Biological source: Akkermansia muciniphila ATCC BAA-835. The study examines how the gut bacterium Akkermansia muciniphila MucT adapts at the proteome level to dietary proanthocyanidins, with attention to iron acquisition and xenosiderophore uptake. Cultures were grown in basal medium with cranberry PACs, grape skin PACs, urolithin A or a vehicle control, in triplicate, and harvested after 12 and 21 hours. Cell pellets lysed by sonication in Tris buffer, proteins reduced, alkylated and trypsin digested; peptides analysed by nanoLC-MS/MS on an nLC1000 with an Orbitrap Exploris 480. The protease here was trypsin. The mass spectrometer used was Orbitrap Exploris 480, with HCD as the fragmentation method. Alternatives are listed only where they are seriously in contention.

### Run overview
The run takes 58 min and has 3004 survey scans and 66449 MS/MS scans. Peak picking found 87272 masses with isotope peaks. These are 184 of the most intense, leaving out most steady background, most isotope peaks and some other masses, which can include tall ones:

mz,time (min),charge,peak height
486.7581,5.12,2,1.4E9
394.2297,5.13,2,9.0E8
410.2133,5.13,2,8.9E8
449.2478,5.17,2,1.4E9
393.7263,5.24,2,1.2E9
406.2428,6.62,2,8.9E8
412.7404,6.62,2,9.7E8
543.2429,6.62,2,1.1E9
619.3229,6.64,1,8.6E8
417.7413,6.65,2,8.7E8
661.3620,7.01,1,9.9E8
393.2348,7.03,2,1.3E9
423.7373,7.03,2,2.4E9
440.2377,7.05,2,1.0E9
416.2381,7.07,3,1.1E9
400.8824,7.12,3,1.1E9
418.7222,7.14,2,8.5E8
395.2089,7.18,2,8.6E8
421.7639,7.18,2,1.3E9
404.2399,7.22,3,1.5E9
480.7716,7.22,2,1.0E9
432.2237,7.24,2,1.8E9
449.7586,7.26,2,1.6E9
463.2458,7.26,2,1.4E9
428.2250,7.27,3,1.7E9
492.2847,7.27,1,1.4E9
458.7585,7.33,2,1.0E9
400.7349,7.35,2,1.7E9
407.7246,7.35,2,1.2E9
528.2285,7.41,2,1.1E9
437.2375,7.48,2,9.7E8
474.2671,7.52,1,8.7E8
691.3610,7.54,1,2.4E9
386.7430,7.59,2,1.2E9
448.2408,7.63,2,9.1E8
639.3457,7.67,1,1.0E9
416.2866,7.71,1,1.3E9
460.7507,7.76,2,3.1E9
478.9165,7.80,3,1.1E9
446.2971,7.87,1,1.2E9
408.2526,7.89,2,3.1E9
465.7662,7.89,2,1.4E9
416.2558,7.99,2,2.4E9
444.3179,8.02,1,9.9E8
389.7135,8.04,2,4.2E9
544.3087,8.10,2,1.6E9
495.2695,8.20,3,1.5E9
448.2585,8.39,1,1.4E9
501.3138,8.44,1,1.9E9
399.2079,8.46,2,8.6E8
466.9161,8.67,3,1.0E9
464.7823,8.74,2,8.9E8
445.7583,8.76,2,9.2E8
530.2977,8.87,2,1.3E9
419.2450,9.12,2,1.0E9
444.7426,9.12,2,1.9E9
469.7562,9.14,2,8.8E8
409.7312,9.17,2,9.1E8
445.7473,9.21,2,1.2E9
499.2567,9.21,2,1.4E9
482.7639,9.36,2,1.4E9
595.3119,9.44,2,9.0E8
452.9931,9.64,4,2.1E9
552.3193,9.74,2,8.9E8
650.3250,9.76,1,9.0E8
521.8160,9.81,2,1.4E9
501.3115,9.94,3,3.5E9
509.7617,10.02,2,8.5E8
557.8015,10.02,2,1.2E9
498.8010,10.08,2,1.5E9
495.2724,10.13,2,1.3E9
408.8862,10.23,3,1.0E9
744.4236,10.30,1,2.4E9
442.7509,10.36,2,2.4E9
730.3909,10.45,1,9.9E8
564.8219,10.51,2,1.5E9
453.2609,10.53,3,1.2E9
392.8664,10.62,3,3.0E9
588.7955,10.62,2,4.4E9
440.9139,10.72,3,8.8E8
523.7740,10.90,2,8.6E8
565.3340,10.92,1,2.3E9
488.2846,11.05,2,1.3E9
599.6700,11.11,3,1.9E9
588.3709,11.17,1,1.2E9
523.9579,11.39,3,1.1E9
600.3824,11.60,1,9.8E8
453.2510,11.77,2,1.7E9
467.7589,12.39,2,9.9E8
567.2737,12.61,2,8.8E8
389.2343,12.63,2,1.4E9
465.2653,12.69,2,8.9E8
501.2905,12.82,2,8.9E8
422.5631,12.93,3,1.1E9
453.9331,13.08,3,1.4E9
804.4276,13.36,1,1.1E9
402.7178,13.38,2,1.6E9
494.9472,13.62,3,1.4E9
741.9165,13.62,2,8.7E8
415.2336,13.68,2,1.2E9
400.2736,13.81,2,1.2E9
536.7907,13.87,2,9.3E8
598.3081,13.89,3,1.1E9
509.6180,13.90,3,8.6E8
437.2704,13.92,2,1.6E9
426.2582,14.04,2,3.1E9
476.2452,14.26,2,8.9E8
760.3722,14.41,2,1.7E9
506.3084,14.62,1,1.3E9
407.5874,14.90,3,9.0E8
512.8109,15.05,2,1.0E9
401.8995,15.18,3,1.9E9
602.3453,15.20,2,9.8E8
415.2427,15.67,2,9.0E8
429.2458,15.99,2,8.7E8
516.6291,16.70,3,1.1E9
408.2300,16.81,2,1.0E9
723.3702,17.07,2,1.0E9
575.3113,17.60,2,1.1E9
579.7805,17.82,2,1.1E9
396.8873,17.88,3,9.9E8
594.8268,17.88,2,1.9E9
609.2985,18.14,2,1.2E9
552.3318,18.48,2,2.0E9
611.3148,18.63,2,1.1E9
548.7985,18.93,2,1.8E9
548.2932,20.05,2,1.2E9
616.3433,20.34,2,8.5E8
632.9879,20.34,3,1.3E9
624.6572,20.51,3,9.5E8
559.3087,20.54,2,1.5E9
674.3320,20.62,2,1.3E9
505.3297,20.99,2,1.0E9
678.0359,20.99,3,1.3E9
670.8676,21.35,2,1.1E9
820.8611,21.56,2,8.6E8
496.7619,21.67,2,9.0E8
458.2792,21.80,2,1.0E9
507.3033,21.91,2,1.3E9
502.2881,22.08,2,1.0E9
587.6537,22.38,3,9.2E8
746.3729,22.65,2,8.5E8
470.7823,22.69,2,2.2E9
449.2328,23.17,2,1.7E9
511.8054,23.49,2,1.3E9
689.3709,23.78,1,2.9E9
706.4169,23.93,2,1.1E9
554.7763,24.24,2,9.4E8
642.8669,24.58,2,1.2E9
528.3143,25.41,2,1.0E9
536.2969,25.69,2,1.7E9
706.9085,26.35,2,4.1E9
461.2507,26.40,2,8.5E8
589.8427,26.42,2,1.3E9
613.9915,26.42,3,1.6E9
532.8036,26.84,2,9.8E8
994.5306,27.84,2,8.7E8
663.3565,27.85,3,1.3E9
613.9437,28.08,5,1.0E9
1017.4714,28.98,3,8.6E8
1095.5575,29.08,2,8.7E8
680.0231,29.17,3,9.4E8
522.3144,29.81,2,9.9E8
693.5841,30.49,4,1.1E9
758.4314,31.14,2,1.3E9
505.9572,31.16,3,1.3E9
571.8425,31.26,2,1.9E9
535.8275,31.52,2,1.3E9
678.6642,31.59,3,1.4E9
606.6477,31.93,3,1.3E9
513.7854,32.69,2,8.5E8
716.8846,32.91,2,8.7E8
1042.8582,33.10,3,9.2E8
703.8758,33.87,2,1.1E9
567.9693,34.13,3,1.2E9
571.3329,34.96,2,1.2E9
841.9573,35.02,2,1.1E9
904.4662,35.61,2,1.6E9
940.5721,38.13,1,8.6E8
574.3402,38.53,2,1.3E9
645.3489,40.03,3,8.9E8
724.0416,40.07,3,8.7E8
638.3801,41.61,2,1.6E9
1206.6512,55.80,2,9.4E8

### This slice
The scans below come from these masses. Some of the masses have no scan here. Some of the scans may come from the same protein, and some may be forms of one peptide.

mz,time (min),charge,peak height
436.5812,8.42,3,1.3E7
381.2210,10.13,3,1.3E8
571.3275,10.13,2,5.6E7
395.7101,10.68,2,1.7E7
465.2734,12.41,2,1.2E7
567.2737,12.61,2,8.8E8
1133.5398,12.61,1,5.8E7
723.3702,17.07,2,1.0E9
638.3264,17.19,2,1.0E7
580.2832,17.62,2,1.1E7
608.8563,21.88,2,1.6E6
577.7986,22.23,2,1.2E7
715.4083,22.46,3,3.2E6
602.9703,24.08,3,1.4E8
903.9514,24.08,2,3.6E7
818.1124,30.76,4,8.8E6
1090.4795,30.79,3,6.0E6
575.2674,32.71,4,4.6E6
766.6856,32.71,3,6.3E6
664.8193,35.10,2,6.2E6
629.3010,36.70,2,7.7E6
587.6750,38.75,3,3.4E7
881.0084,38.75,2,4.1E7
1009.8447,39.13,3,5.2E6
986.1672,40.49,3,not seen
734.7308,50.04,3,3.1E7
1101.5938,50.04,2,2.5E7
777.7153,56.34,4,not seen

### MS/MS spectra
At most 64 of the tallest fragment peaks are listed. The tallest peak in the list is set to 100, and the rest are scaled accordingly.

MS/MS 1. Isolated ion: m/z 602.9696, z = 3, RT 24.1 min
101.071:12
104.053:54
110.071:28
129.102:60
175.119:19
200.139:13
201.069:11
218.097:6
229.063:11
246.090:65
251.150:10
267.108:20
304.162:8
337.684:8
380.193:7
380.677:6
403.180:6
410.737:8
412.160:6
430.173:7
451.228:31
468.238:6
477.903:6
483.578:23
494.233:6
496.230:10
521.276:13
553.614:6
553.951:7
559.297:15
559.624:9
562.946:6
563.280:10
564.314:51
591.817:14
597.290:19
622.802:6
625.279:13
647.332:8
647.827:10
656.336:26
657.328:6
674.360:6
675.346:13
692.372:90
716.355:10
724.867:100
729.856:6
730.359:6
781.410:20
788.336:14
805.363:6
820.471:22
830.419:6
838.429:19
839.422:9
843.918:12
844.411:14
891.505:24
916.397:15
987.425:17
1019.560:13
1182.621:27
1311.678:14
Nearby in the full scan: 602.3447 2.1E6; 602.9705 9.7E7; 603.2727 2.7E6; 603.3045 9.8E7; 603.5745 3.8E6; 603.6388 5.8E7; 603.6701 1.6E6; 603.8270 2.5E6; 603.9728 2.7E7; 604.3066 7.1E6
Proposed peptide: MNIHEYQAKQLFER
Confidence in the match: 0.99
Explained peaks:
724.867,y11++
692.372,y5
246.090,b2
104.053,immonium M
564.314,y4
451.228,y3
110.071,immonium H
1182.621,y9
656.336,y10++
891.505,y7
483.578,y11+++
820.471,y6
267.108,HE internal
781.410,y12++
838.429,y13++
175.119,y1
597.290,precursor-NH3+++
987.425,b8
916.397,b7
1311.678,y10
788.336,b6
591.817,y9++
521.276,y12+++
675.346,y5-NH3
1019.560,y8
200.139,AK internal
625.279,b5
101.071,immonium Q
229.063,b2-NH3
496.230,b4
716.355,y11-NH3++
647.827,y10-NH3++
251.150,IH internal
647.332,y10-H2O++
410.737,y6++
337.684,y5-H2O++
304.162,y2
380.193,IHE internal
430.173,HEY internal
218.097,a2
674.360,y5-H2O
494.233,NIHE internal
468.238,a4
412.160,HEY-H2O internal

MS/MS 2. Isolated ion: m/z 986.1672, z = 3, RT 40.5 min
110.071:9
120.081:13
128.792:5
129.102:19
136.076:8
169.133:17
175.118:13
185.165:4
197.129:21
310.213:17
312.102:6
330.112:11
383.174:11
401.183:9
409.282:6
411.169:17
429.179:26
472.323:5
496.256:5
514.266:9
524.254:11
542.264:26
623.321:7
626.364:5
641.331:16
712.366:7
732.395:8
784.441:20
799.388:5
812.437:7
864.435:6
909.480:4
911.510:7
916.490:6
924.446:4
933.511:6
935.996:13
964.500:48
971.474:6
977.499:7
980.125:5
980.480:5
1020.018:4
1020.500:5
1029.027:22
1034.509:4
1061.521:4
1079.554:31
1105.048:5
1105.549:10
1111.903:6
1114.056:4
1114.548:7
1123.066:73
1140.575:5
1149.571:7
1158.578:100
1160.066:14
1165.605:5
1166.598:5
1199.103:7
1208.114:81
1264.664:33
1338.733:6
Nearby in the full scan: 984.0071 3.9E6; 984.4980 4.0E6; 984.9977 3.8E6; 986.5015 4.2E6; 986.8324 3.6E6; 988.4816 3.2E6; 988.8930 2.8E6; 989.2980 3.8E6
Proposed peptide: ECPVIVASTEGGMDIEEVAATRPEAIIR
Confidence in the match: 0.90
Explained peaks:
1158.578,y22++
1208.114,y23++
1123.066,y21++
964.500,y18++
1264.664,y24++
1079.554,y20++
542.264,b5
429.179,b4
1029.027,y19++
197.129,PV internal
784.441,y14++
310.213,PVI internal
411.169,b4-H2O
169.133,PV-CO internal
641.331,b6
935.996,y17++
175.118,y1
524.254,b5-H2O
330.112,b3
401.183,a4
514.266,a5
712.366,b7
1149.571,y22-H2O++
1199.103,y23-H2O++
1114.548,y21-NH3++
623.321,b6-H2O
409.282,PVIV internal
312.102,b3-H2O
1020.500,y19-NH3++
980.480,precursor-NH3+++
472.323,y4
1114.056,y21-H2O++
1020.018,y19-H2O++

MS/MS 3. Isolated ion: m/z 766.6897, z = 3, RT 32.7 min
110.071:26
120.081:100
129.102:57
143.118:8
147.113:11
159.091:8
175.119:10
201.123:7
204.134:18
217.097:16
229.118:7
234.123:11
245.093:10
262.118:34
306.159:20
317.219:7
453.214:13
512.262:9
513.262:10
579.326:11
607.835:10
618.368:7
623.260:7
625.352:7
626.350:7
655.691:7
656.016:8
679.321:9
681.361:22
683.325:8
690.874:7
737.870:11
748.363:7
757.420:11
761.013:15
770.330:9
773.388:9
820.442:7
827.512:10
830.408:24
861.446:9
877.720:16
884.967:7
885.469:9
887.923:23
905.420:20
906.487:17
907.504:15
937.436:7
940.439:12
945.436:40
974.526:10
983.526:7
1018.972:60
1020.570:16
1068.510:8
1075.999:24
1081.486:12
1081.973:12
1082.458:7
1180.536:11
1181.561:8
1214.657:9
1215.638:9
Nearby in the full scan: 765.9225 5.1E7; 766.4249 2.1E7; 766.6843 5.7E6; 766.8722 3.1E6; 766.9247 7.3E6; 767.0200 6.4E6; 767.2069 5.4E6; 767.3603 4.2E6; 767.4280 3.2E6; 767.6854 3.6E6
Proposed peptide: FNFDDNALYRHPEIMEMR
Confidence in the match: 0.99
Explained peaks:
120.081,immonium F
1018.972,y16++
945.436,y15++
262.118,b2
110.071,immonium H
830.408,y13++
1075.999,y17++
887.923,y14++
905.420,y7
306.159,y2
761.013,precursor-NH3+++
453.214,y7++
737.870,y11++
234.123,a2
175.119,y1
245.093,b2-NH3
773.388,y12++
679.321,y5
1181.561,y9-NH3
1082.458,b9-H2O

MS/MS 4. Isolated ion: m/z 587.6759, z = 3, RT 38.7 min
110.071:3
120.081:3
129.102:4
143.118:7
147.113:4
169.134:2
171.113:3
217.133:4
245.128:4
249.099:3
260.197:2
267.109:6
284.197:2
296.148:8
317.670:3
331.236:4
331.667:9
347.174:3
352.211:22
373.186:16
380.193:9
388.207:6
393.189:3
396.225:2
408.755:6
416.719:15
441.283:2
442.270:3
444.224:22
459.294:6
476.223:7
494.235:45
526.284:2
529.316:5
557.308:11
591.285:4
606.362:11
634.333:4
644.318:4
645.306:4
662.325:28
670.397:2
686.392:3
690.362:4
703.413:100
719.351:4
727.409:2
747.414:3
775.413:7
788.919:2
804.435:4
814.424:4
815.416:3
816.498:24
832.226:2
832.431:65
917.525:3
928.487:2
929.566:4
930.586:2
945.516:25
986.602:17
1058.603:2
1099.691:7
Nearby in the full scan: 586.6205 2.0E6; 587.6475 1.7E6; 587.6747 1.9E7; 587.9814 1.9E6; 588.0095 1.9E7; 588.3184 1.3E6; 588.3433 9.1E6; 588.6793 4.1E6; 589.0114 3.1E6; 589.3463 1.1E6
Proposed peptide: EHINPALGILPFQALK
Confidence in the match: 0.98
Explained peaks:
703.413,y6
832.431,b8
494.235,b4
662.325,b6
945.516,b9
816.498,y7
444.224,PFQA internal
352.211,y6++
986.602,y9
373.186,PFQ internal
416.719,b8++
557.308,PFQAL internal
606.362,y5
331.667,b6++
380.193,b3
296.148,b5++
476.223,b4-H2O
775.413,b7
1099.691,y10
143.118,LG-CO internal
388.207,b7++
459.294,y4
267.109,b2
408.755,y7++
644.318,b6-H2O
591.285,b5
147.113,y1
245.128,PF internal
129.102,y1-H2O
814.424,b8-H2O
645.306,b6-NH3
217.133,PF-CO internal
331.236,y3
634.333,a6
804.435,a8
171.113,LG internal
249.099,b2-H2O
120.081,immonium F
347.174,FQA internal
917.525,a9
747.414,a7
686.392,y6-NH3
110.071,immonium H
442.270,y4-NH3
284.197,LGI internal
260.197,y2
441.283,y4-H2O
928.487,b9-NH3
1058.603,b10
396.225,INPA internal

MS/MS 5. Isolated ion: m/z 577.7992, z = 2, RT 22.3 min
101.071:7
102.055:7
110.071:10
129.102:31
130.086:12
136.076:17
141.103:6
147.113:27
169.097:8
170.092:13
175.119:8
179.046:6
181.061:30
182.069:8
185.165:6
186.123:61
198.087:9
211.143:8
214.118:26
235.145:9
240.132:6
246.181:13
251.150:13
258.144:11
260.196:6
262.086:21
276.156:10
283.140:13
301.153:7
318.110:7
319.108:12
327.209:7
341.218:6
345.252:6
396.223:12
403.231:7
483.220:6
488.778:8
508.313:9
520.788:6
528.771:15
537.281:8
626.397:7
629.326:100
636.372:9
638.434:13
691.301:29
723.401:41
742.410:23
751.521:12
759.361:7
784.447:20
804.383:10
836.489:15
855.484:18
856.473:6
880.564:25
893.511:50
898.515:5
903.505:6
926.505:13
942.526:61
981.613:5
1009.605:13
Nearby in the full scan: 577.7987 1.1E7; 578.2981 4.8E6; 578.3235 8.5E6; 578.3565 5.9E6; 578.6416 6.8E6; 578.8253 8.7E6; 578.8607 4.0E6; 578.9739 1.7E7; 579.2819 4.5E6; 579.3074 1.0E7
Proposed peptide: NM(ox)GLSQYVVK
Confidence in the match: 0.99
Explained peaks:
893.511,y8
723.401,y6
129.102,y1-H2O
147.113,y1
262.086,b2
136.076,immonium Y
836.489,y7
246.181,y2
130.086,y1-NH3
319.108,b3
258.144,GLS internal
198.087,b2-CH4SO
636.372,y5
508.313,y4
101.071,immonium Q
345.252,y3
Looks chimeric with: NVSLIPEGAQK [z=2] - b2 214.118, b3 301.153, y4 403.231, y6 629.326, y7 742.410, y9 942.526

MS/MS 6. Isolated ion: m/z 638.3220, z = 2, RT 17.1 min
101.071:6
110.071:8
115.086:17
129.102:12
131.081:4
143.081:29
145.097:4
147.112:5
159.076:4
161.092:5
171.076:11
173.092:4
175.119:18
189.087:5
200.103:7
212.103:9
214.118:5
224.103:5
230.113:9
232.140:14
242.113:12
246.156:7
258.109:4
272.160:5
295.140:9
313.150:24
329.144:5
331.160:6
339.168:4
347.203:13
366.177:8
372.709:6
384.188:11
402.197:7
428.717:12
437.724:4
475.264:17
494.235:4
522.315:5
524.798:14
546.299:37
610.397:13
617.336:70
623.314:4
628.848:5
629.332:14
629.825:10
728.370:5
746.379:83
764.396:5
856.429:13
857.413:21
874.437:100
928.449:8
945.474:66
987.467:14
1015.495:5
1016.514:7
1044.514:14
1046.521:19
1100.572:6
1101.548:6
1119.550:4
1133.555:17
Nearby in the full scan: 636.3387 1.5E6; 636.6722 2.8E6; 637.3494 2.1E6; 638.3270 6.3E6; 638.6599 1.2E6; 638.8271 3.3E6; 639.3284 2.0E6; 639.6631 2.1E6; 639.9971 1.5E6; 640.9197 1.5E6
Proposed peptide: AASTAQEAAQTAR
Confidence in the match: 0.99
Explained peaks:
874.437,y8
746.379,y7
617.336,y6
945.474,y9
546.299,y5
143.081,b2
313.150,b4-H2O
857.413,y8-NH3
1046.521,y10
175.119,y1
475.264,y4
1133.555,y11
115.086,a2
347.203,y3
856.429,y8-H2O
428.717,y8-H2O++
171.076,ST-H2O internal
384.188,b5-H2O
230.113,b3
212.103,b3-H2O
928.449,y9-NH3
200.103,AQ internal
402.197,b5
246.156,y2
101.071,immonium Q
331.160,b4
161.092,ST-CO internal
189.087,ST internal
728.370,y7-H2O
329.144,AQE internal
159.076,AS internal
437.724,y8++
258.109,QE internal
173.092,TA internal
145.097,TA-CO internal
131.081,AS-CO internal

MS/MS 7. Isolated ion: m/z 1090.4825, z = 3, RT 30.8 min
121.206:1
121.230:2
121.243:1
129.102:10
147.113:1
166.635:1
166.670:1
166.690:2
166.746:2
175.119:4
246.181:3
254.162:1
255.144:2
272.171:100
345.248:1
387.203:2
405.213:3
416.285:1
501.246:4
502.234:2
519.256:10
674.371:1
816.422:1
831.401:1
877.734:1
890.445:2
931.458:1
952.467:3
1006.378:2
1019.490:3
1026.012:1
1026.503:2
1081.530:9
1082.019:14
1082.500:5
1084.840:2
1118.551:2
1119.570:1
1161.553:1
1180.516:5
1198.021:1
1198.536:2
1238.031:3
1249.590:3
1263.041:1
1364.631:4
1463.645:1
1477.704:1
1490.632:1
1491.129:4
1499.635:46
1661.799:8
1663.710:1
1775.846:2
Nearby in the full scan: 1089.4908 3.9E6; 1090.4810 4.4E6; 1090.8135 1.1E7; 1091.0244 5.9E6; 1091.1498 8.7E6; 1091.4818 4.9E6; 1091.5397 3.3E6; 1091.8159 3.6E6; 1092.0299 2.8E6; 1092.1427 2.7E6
Proposed peptide: FNFDDNALYRHPEIMEMRDETEEDPR
Confidence in the match: 0.60
Explained peaks:
272.171,y2
1499.635,b24++
1491.129,b24-NH3++
175.119,y1
387.203,y3
255.144,y2-NH3
1198.021,b19++
1490.632,b24-H2O++
254.162,y2-H2O

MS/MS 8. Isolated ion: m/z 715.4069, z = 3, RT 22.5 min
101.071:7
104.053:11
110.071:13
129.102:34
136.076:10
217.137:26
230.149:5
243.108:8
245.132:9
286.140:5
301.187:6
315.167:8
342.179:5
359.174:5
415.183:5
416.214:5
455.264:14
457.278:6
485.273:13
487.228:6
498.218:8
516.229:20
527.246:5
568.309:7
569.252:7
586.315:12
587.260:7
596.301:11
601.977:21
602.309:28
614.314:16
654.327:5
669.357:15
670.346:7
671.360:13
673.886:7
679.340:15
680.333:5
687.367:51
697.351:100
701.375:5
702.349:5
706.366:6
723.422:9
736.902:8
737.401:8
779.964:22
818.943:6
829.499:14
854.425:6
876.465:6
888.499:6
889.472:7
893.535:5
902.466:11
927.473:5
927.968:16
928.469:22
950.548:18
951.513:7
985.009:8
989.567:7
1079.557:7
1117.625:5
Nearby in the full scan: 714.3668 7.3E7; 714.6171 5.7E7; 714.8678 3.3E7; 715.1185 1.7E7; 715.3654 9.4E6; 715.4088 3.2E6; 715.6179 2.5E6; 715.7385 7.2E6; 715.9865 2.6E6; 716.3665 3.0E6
Proposed peptide: MLNQVLVTKQTGEAGKLVSK
Confidence in the match: 0.90
Explained peaks:
129.102,y1-H2O
217.137,a2
779.964,y15++
950.548,y18++
829.499,y16++
104.053,immonium M
245.132,b2
723.422,y14++
673.886,y13++
101.071,immonium Q
989.567,y10
487.228,b4
893.535,y17++
359.174,b3
1117.625,y11

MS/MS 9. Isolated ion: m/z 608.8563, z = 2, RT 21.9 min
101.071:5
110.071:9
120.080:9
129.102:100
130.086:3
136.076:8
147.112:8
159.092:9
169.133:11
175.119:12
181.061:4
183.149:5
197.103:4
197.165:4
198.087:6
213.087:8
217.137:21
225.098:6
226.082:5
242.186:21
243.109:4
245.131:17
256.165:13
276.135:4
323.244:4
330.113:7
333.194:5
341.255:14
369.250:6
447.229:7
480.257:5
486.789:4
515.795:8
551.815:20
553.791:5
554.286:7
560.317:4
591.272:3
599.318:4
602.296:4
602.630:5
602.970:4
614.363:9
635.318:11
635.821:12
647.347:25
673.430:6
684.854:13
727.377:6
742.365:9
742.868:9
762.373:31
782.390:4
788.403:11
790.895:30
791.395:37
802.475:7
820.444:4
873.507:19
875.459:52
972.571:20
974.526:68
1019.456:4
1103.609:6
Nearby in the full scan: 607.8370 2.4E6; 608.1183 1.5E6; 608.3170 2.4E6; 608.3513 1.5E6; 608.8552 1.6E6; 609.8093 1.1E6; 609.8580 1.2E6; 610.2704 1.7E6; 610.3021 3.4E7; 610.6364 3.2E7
Proposed peptide: IMVAEAVDLKK
Confidence in the match: 0.90
Explained peaks:
129.102,y1-H2O
217.137,a2
972.571,y9
873.507,y8
245.131,b2
147.112,y1
802.475,y7
1103.609,y10
673.430,y6
486.789,y9++
130.086,y1-NH3
Looks chimeric with: IKVLDSLANSR [z=2] - y1 175.119, b2 242.186, b3 341.255, y4 447.229, y5 560.317, y6 647.347, y7 762.373, y8 875.459, y9 974.526

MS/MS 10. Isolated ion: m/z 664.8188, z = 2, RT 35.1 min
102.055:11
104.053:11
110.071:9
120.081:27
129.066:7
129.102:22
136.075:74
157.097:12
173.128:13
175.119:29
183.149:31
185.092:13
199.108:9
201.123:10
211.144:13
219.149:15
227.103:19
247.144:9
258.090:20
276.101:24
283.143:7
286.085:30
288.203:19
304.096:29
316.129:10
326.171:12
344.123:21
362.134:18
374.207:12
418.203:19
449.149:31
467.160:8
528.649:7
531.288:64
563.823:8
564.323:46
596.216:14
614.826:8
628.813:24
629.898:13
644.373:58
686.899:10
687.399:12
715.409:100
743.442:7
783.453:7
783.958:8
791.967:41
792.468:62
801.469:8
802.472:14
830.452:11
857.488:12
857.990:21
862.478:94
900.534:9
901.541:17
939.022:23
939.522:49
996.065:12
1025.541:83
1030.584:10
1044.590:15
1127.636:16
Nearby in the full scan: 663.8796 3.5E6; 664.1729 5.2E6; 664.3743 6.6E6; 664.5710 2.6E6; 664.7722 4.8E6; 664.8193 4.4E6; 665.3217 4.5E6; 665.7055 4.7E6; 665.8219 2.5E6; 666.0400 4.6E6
Proposed peptide: EC(pam)YFAILQDR
Confidence in the match: 0.75
Explained peaks:
715.409,y6
862.478,y7
1025.541,y8
136.075,immonium Y
531.288,y4
644.373,y5
449.149,b3-H2O
286.085,b2-H2O
304.096,b2
175.119,y1
120.081,immonium F
276.101,a2
418.203,y3
596.216,b4-H2O
102.055,a1
467.160,b3

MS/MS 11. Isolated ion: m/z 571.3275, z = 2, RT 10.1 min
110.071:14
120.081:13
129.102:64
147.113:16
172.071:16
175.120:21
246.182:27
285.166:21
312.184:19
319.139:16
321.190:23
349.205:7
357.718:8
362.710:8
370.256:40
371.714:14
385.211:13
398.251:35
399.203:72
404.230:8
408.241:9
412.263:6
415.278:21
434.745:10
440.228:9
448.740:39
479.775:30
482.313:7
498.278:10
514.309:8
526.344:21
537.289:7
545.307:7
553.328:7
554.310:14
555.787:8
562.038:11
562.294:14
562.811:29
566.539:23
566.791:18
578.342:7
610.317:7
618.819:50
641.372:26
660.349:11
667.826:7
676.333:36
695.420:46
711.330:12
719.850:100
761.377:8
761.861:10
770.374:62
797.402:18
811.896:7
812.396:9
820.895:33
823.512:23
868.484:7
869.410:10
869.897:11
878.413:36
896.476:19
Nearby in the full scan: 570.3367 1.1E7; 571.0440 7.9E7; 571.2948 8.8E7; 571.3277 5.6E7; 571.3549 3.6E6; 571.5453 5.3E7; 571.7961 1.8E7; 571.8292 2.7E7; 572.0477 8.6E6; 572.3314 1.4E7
Proposed peptide: NGFKGGVHVVK
Confidence in the match: 0.99
Explained peaks:
399.203,b8++
129.102,y1-H2O
695.420,y7
448.740,b9++
562.811,precursor-NH3++
246.182,y2
823.512,y8
896.476,b9
797.402,b8
319.139,b3
172.071,b2
147.113,y1
110.071,immonium H
120.081,immonium F
660.349,b7
498.278,b10++
440.228,b9-NH3++
514.309,y10++
868.484,a9
482.313,y4
412.263,y8++

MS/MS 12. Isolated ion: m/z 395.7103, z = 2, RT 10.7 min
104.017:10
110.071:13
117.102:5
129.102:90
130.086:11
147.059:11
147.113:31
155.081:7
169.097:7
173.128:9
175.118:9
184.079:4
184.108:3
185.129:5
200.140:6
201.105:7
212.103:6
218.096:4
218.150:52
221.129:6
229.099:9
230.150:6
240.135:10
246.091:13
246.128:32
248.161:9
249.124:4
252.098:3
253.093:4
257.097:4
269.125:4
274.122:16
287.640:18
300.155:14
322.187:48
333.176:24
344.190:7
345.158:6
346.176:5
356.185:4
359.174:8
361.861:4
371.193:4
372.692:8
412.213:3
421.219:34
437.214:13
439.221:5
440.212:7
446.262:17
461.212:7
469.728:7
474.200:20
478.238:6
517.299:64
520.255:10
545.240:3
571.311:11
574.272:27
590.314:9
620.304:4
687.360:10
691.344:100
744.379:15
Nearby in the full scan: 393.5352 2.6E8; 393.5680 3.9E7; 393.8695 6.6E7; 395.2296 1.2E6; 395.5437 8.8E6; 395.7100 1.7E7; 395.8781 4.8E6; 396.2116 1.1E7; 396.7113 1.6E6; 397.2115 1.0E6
Proposed peptide: VC(pam)ALDAK
Confidence in the match: 0.90
Explained peaks:
691.344,y6
129.102,y1-H2O
517.299,y5
218.150,y2
246.128,a2
147.113,y1
333.176,y3
474.200,C(pam)ALD internal
446.262,y4
274.122,b2
300.155,ALD internal
130.086,y1-NH3
359.174,C(pam)AL internal
345.158,b3
200.140,y2-H2O
346.176,y6++
371.193,ALDA internal

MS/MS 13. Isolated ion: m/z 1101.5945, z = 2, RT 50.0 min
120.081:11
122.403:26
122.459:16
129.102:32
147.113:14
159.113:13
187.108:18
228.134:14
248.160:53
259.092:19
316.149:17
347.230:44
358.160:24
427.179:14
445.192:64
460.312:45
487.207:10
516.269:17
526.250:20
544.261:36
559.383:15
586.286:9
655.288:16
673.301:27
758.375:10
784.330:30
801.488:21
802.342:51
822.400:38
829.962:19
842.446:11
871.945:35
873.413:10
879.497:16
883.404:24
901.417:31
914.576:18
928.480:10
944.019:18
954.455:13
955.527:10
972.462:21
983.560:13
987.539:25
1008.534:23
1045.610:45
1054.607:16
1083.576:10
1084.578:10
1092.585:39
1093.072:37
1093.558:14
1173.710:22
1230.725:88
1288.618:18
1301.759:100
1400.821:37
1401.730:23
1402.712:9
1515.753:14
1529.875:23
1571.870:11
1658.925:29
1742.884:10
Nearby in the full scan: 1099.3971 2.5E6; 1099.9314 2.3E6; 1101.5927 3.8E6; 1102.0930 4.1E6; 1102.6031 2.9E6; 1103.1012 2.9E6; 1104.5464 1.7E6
Proposed peptide: SVEEVEEVAGKMLNQVLVTK
Confidence in the match: 0.99
Explained peaks:
1301.759,y12
1230.725,y11
445.192,b4
248.160,y2
802.342,b7
460.312,y4
1045.610,y9
347.230,y3
1092.585,precursor-H2O++
822.400,b15++
1093.072,precursor-NH3++
1400.821,y13
544.261,b5
871.945,b16++
129.102,y1-H2O
901.417,b8
784.330,b7-H2O
1658.925,y15
673.301,b6
358.160,VEE internal
883.404,b8-H2O
1008.534,y18++
1529.875,y14
1173.710,y10
972.462,b9
801.488,y7
526.250,b5-H2O
259.092,EE internal
829.962,y15++
914.576,y8
187.108,b2
944.019,y17++
1288.618,b12
316.149,b3
516.269,a5
879.497,y16++
655.288,b6-H2O
559.383,y5
147.113,y1
427.179,b4-H2O
1515.753,b14
228.134,LN internal
159.113,a2
954.455,b9-H2O
928.480,b17++
487.207,EEVE internal
758.375,b14++
1742.884,b16

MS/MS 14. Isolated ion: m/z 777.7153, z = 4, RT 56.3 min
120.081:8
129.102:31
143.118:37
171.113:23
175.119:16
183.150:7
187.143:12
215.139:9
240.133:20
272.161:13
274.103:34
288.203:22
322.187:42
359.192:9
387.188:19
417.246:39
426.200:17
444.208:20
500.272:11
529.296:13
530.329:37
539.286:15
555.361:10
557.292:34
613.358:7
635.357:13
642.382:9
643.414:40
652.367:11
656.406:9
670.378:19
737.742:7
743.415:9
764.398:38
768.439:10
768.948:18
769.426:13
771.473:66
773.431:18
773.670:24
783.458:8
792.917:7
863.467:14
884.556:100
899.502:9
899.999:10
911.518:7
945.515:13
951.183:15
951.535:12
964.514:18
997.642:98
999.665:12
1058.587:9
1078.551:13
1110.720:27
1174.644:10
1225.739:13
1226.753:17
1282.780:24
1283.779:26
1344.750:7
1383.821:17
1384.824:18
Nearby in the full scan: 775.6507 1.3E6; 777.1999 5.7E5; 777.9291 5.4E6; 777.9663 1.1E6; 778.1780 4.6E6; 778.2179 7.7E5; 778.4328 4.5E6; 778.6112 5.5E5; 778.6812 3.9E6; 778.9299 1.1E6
Proposed peptide: EHINPALGILPFQALKIAVALELTGPLLR
Confidence in the match: 0.60
Explained peaks:
288.203,y2
175.119,y1
945.515,b9
555.361,y5
656.406,y6
1058.587,b10
120.081,immonium F
Looks chimeric with: GITGDILLQLLELR [z=2] - b2 171.113, b3 272.161, y3 417.246, b5 444.208, y4 530.329, b6 557.292, y5 643.414, b7 670.378, y6 771.473, b8 783.458, y7 884.556, b9 911.518, y8 997.642, y9 1110.720, y12 1383.821

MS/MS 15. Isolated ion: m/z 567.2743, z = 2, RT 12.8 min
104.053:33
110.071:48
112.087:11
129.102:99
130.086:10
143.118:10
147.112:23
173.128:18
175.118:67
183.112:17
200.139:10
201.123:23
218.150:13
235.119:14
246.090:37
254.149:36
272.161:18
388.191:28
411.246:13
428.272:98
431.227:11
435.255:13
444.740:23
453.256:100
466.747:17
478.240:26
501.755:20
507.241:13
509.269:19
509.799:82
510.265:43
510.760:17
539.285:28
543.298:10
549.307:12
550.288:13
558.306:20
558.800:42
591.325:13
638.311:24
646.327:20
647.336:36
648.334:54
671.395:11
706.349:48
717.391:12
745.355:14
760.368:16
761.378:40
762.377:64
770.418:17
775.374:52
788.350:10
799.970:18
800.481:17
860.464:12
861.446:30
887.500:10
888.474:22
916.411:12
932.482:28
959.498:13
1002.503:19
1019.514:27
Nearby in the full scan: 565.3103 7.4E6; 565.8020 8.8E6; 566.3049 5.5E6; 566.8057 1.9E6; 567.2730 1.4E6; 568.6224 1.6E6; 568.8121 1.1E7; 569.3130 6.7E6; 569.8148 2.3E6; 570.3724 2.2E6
Against scan 1, the neutral mass is about 673.35 Da lighter. Recurring here: scan 1's b2, b6 and b7. Shifted by that mass, divided by the ion's charge: that scan's y6 to 147.112 (y1 here), y7 to 218.150 (y2 here), y9 to 509.269 (y4 here), y10 to 638.311 (y5 here), y11++ to 388.191 (y6++ here).
Proposed peptide: MNIHEYQAK
Confidence in the match: 0.99
Explained peaks:
129.102,y1-H2O
775.374,y6
110.071,immonium H
246.090,b2
104.053,immonium M
388.191,y6++
638.311,y5
201.123,y2-NH3
444.740,y7++
147.112,y1
888.474,y7
501.755,y8++
1002.503,y8
509.269,y4
218.150,y2
916.411,b7
788.350,b6
200.139,y2-H2O
130.086,y1-NH3

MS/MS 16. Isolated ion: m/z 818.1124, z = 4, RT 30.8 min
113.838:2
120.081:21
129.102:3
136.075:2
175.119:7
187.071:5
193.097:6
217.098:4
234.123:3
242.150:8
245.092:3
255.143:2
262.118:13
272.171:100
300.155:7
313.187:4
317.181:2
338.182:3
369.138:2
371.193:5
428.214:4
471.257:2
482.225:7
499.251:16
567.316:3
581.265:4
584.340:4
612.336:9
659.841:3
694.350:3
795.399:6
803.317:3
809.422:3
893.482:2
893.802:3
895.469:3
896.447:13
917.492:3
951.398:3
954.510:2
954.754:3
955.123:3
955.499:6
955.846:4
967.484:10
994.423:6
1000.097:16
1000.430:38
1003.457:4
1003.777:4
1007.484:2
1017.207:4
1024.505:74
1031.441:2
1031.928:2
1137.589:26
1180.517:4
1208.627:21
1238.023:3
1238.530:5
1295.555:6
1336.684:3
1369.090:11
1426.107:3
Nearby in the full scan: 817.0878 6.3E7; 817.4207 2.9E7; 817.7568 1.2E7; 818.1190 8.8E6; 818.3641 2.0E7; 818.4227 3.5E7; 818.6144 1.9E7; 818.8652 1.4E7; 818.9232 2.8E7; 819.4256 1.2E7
Proposed peptide: FNFDDNALYRHPEIMEMRDETEEDPR
Confidence in the match: 0.60
Explained peaks:
272.171,y2
1000.430,b24+++ isotope
120.081,immonium F
1000.097,b24+++
262.118,b2
1369.090,b22-NH3++
175.119,y1
245.092,b2-NH3
234.123,a2
255.143,y2-NH3
136.075,immonium Y
Looks chimeric with: GELQAIGATTLNEYR [z=2] - b2 187.071, b3 300.155, y2 338.182, b4 428.214, b5 499.251, y4 581.265, b6 612.336, y5 694.350, y6 795.399, y7 896.447, y8 967.484, y9 1024.505, y10 1137.589, y11 1208.627, y12 1336.684

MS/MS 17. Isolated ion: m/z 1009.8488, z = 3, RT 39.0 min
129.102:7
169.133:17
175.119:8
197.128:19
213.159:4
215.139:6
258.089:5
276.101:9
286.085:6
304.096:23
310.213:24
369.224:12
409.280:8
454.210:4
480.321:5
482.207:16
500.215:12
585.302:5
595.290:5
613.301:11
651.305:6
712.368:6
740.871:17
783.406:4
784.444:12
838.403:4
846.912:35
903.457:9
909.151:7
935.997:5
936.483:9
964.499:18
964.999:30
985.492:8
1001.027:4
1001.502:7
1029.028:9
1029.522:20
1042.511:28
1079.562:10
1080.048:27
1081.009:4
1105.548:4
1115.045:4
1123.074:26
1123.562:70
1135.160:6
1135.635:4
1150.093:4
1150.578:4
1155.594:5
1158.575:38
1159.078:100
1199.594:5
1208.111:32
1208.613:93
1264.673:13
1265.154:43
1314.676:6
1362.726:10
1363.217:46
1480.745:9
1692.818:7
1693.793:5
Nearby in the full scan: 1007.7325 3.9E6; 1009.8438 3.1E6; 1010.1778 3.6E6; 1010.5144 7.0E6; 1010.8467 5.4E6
Proposed peptide: EC(pam)PVIVASTEGGMDIEEVAATRPEAIIR
Confidence in the match: 0.40
Explained peaks:
1159.078,y22++ isotope
1158.575,y22++
1208.111,y23++
964.999,y18++ isotope
1123.074,y21++
310.213,PVI internal
304.096,b2
1029.522,y19++ isotope
964.499,y18++
482.207,b4-H2O
1264.673,y24++
500.215,b4
784.444,y14++
613.301,b5
1079.562,y20++
1362.726,y26++
276.101,a2
1029.028,y19++
175.119,y1
409.280,PVIV internal
286.085,b2-H2O
712.368,b6
935.997,y17++
1199.594,y23-NH3++
480.321,PVIVA internal
595.290,b5-H2O
585.302,a5
783.406,b7

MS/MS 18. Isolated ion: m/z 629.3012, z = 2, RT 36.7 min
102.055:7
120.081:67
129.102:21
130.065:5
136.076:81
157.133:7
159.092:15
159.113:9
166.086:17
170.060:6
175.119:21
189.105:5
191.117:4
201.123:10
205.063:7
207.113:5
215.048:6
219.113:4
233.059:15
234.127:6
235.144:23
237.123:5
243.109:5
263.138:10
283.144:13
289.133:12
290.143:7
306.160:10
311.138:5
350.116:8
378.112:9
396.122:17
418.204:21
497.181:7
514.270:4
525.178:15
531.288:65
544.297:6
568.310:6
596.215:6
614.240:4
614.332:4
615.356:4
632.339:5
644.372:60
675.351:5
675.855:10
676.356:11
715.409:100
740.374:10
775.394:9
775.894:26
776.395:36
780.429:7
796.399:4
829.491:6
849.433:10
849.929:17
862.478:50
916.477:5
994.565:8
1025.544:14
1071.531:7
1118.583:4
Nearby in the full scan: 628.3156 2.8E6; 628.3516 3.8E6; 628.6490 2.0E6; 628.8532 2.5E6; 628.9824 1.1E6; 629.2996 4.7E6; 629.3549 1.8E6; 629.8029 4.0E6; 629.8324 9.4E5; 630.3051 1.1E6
Proposed peptide: ECYFAILQDR
Confidence in the match: 0.99
Explained peaks:
715.409,y6
136.076,immonium Y
120.081,immonium F
531.288,y4
644.372,y5
862.478,y7
175.119,y1
418.204,y3
396.122,b3
233.059,b2
525.178,b4-H2O
1025.544,y8
283.144,YF-CO internal
378.112,b3-H2O
290.143,y2
102.055,a1
205.063,a2
215.048,b2-H2O
596.215,b5-H2O
311.138,YF internal
219.113,FA internal
191.117,FA-CO internal

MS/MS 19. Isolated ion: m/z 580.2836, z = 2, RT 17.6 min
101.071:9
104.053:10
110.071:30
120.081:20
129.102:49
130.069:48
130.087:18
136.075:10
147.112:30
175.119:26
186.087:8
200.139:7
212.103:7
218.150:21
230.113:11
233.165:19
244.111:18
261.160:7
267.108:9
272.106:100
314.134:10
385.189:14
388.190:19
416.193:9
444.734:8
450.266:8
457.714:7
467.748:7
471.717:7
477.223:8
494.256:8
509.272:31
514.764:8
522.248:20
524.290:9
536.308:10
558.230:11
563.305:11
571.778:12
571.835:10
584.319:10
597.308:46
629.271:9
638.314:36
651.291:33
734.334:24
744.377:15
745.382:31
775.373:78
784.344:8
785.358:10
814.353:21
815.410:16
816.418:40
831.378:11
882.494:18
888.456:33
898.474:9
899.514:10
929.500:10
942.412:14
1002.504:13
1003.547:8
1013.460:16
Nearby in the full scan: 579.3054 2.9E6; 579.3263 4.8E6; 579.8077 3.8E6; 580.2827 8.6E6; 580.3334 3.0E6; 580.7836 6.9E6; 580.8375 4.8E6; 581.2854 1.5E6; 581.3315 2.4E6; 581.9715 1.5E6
Compared with scan 15, this peptide measures about 26.02 Da heavier. The peaks in common include that scan's y2, y4, y5, y6, y6++, y7, y7++ and y8. Shifted by that mass: that scan's b2 to 272.106, b6 to 814.353, b7 to 942.412.
Proposed peptide: (+26)-MNIHEYQAK
Confidence in the match: 0.85
Explained peaks:
272.106,b2
775.373,y6
129.102,y1-H2O
130.069,a1
638.314,y5
651.291,b5
888.456,y7
509.272,y4
147.112,y1
110.071,immonium H
814.353,b6
218.150,y2
522.248,b4
388.190,y6++
244.111,a2
130.087,y1-NH3
942.412,b7
385.189,b3
1002.504,y8
558.230,HEYQ internal
104.053,immonium M
136.075,immonium Y
101.071,immonium Q
267.108,HE internal
494.256,a4
444.734,y7++
200.139,y2-H2O

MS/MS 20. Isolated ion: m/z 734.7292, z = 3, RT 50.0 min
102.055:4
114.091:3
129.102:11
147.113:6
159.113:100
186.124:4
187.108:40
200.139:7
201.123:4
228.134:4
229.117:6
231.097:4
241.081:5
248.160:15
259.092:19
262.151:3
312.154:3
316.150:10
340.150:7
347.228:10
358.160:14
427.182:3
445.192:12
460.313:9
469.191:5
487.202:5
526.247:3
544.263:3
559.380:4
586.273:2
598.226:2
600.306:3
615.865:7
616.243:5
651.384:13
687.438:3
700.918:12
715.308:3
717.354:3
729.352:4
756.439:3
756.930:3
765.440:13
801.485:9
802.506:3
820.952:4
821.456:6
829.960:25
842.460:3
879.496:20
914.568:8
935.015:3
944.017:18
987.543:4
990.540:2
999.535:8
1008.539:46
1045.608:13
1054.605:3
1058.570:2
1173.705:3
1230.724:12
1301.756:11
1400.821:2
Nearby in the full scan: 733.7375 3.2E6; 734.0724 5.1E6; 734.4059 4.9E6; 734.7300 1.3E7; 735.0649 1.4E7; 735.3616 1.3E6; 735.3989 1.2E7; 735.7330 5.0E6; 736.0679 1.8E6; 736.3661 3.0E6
The same neutral mass as scan 13, at another charge and at about the same time. Recurring here: that scan's y10, y11, y12, y13, y15++, y16++, y17++ and y18++.
Proposed peptide: SVEEVEEVAGKMLNQVLVTK
Confidence in the match: 0.99
Explained peaks:
159.113,a2
1008.539,y18++
187.108,b2
829.960,y15++
879.496,y16++
259.092,EE internal
944.017,y17++
248.160,y2
358.160,VEE internal
651.384,y12++
765.440,y14++
1045.608,y9
1230.724,y11
445.192,b4
700.918,y13++
129.102,y1-H2O
1301.756,y12
316.150,b3
347.228,y3
801.485,y7
460.313,y4
914.568,y8
999.535,y18-H2O++
340.150,VEE-H2O internal
615.865,y11++
200.139,LN-CO internal
229.117,VE internal
821.456,y15-H2O++ isotope
147.113,y1
241.081,EE-H2O internal
487.202,EEVE internal
102.055,immonium E
201.123,VT internal
231.097,EE-CO internal
820.952,y15-H2O++
559.380,y5
186.124,GK internal
228.134,LN internal
935.015,y17-H2O++
427.182,b4-H2O
1173.705,y10
544.263,b5
756.930,y14-NH3++
526.247,b5-H2O
756.439,y14-H2O++
687.438,y6
1400.821,y13

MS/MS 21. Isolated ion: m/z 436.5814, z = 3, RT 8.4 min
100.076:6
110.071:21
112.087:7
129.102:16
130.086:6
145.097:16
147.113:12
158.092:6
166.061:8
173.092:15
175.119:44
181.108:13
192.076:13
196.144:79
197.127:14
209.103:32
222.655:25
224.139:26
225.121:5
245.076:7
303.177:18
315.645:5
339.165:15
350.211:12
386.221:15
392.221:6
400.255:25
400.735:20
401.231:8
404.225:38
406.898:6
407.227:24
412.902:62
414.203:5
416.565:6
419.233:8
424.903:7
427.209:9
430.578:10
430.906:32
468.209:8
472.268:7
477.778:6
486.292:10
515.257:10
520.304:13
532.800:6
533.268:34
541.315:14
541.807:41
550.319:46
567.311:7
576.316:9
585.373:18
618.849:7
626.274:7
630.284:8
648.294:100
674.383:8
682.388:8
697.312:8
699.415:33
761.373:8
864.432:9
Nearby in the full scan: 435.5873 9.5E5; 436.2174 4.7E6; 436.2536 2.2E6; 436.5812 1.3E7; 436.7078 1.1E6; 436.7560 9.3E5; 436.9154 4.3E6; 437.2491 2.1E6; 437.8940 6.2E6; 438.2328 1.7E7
Proposed peptide: AHQLREELRR
Confidence in the match: 0.99
Explained peaks:
412.902,y9+++
550.319,y8++
175.119,y1
541.807,y8-NH3++
430.906,precursor-NH3+++
209.103,b2
222.655,y3++
110.071,immonium H
541.315,y8-H2O++
181.108,a2
486.292,y7++
430.578,precursor-H2O+++
864.432,b7
567.311,b9++
618.849,y9++
112.087,immonium R-NH3
477.778,y7-NH3++
158.092,y1-NH3

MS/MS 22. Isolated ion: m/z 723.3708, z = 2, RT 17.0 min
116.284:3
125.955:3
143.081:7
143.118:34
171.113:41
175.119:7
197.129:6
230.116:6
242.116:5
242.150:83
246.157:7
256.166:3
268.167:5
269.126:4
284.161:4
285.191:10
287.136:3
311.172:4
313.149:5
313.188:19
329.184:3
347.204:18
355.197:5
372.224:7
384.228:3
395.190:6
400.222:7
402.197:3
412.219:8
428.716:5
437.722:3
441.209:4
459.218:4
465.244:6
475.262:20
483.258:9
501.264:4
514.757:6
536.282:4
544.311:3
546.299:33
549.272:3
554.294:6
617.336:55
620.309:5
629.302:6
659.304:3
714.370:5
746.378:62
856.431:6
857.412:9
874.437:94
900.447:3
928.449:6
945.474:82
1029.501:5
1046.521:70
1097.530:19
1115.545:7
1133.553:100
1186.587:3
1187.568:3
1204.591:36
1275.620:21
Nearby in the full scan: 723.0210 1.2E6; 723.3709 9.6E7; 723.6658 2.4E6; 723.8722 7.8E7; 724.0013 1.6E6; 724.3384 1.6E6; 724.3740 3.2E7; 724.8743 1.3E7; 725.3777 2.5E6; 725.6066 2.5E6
Against scan 6, the neutral mass is about 170.10 Da heavier. Shared peaks include that scan's y5, y6, y7, y8, y8++, y9, y10 and y11. Moved by the same mass: that scan's b2 to 313.188 (b4 here), b4 to 501.264 (b6 here).
Proposed peptide: GIAASTAQEAAQTAR
Confidence in the match: 0.99
Explained peaks:
1133.553,y11
874.437,y8
242.150,b3
945.474,y9
1046.521,y10
746.378,y7
617.336,y6
171.113,b2
1204.591,y12
143.118,a2
546.299,y5
1275.620,y13
475.262,y4
313.188,b4
347.204,y3
285.191,a4
857.412,y8-NH3
483.258,b6-H2O
400.222,b5
372.224,a5
1115.545,y11-H2O
143.081,AA internal
175.119,y1
246.157,y2
514.757,y10-H2O++
554.294,b7-H2O
230.116,QT internal
928.449,y9-NH3
856.431,y8-H2O
714.370,precursor-H2O++
428.716,y8-H2O++
1029.501,y10-NH3
501.264,b6
1186.587,y12-H2O
437.722,y8++
900.447,b10
1187.568,y12-NH3
256.166,IAA internal

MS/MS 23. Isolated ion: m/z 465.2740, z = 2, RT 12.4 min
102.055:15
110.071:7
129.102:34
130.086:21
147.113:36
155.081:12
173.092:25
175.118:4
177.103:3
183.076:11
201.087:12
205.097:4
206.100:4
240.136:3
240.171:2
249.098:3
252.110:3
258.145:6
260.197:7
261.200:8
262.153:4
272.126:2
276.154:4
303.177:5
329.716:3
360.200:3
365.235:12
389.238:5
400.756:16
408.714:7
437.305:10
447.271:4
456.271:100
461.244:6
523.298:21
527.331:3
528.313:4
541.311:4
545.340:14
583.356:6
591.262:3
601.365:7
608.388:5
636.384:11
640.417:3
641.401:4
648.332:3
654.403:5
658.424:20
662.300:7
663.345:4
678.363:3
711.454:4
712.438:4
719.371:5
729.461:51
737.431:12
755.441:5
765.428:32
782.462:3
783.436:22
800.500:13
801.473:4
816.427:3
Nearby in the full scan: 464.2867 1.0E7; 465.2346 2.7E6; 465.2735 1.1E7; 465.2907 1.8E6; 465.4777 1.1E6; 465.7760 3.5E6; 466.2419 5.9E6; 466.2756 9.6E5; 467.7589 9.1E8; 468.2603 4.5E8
Proposed peptide: EAALRLEK
Confidence in the match: 0.99
Explained peaks:
456.271,precursor-H2O++
729.461,y6
147.113,y1
129.102,y1-H2O
765.428,b7-H2O
173.092,a2
783.436,b7
130.086,y1-NH3
523.298,b5-H2O
658.424,y5
400.756,y7++
102.055,a1
545.340,y4
800.500,y7
201.087,b2
365.235,y6++
636.384,b6-H2O
183.076,b2-H2O
258.145,y2-H2O
755.441,a7
389.238,y3
541.311,b5
528.313,y4-NH3
276.154,y2
711.454,y6-H2O
712.438,y6-NH3
641.401,y5-NH3
262.153,b5-H2O++
329.716,y5++
527.331,y4-H2O
640.417,y5-H2O
272.126,b3

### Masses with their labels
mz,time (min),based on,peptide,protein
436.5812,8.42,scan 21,AHQLREELRR,Thioredoxin family protein (B2UPA6)
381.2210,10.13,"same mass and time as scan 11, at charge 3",NGFKGGVHVVK,sucC
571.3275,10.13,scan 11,NGFKGGVHVVK,sucC
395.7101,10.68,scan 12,VC(pam)ALDAK,sucC
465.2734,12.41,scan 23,EAALRLEK,Thioredoxin family protein (B2UPA6)
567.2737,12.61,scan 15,MNIHEYQAK,sucC
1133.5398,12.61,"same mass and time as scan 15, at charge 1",MNIHEYQAK,sucC
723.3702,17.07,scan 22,GIAASTAQEAAQTAR,sucC
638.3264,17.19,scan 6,AASTAQEAAQTAR,sucC
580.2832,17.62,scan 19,(+26)-MNIHEYQAK,sucC
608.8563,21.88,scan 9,IMVAEAVDLKK,sucC
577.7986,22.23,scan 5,NM(ox)GLSQYVVK,sucC
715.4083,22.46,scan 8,MLNQVLVTKQTGEAGKLVSK,sucC
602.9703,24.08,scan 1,MNIHEYQAKQLFER,sucC
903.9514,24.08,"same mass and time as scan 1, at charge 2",MNIHEYQAKQLFER,sucC
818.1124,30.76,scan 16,FNFDDNALYRHPEIMEMRDETEEDPR (uncertain),"sucC, if the peptide is right"
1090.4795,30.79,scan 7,FNFDDNALYRHPEIMEMRDETEEDPR (uncertain),"sucC, if the peptide is right"
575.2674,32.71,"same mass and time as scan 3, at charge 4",FNFDDNALYRHPEIMEMR,sucC
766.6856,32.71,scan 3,FNFDDNALYRHPEIMEMR,sucC
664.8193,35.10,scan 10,EC(pam)YFAILQDR (uncertain),"sucC, if the peptide is right"
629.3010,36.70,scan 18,ECYFAILQDR,sucC
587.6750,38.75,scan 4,EHINPALGILPFQALK,sucC
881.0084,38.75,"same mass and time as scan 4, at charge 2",EHINPALGILPFQALK,sucC
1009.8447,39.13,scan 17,EC(pam)PVIVASTEGGMDIEEVAATRPEAIIR (only a guess),"sucC, if the peptide is right"
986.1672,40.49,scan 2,ECPVIVASTEGGMDIEEVAATRPEAIIR,sucC
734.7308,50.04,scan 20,SVEEVEEVAGKMLNQVLVTK,sucC
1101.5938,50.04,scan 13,SVEEVEEVAGKMLNQVLVTK,sucC
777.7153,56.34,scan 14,EHINPALGILPFQALKIAVALELTGPLLR (uncertain),"sucC, if the peptide is right"

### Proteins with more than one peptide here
- Scans 1, 2, 3, 4, 5, 6, 8, 9, 11, 12, 13, 15, 18, 19, 20 and 22: 14 peptides of Succinate--CoA ligase [ADP-forming] subunit beta (sucC, B2UMH5). These scans cover residues 1-14, 22-46, 61-123, 126-169 and 216-240 of its 393 residues. Scans 7, 10, 14, 16 and 17 may belong here too.
- Scans 21 and 23: 2 peptides of Thioredoxin family protein (Amuc_2067, B2UPA6). These scans cover residues 210-217 and 313-322 of its 331 residues.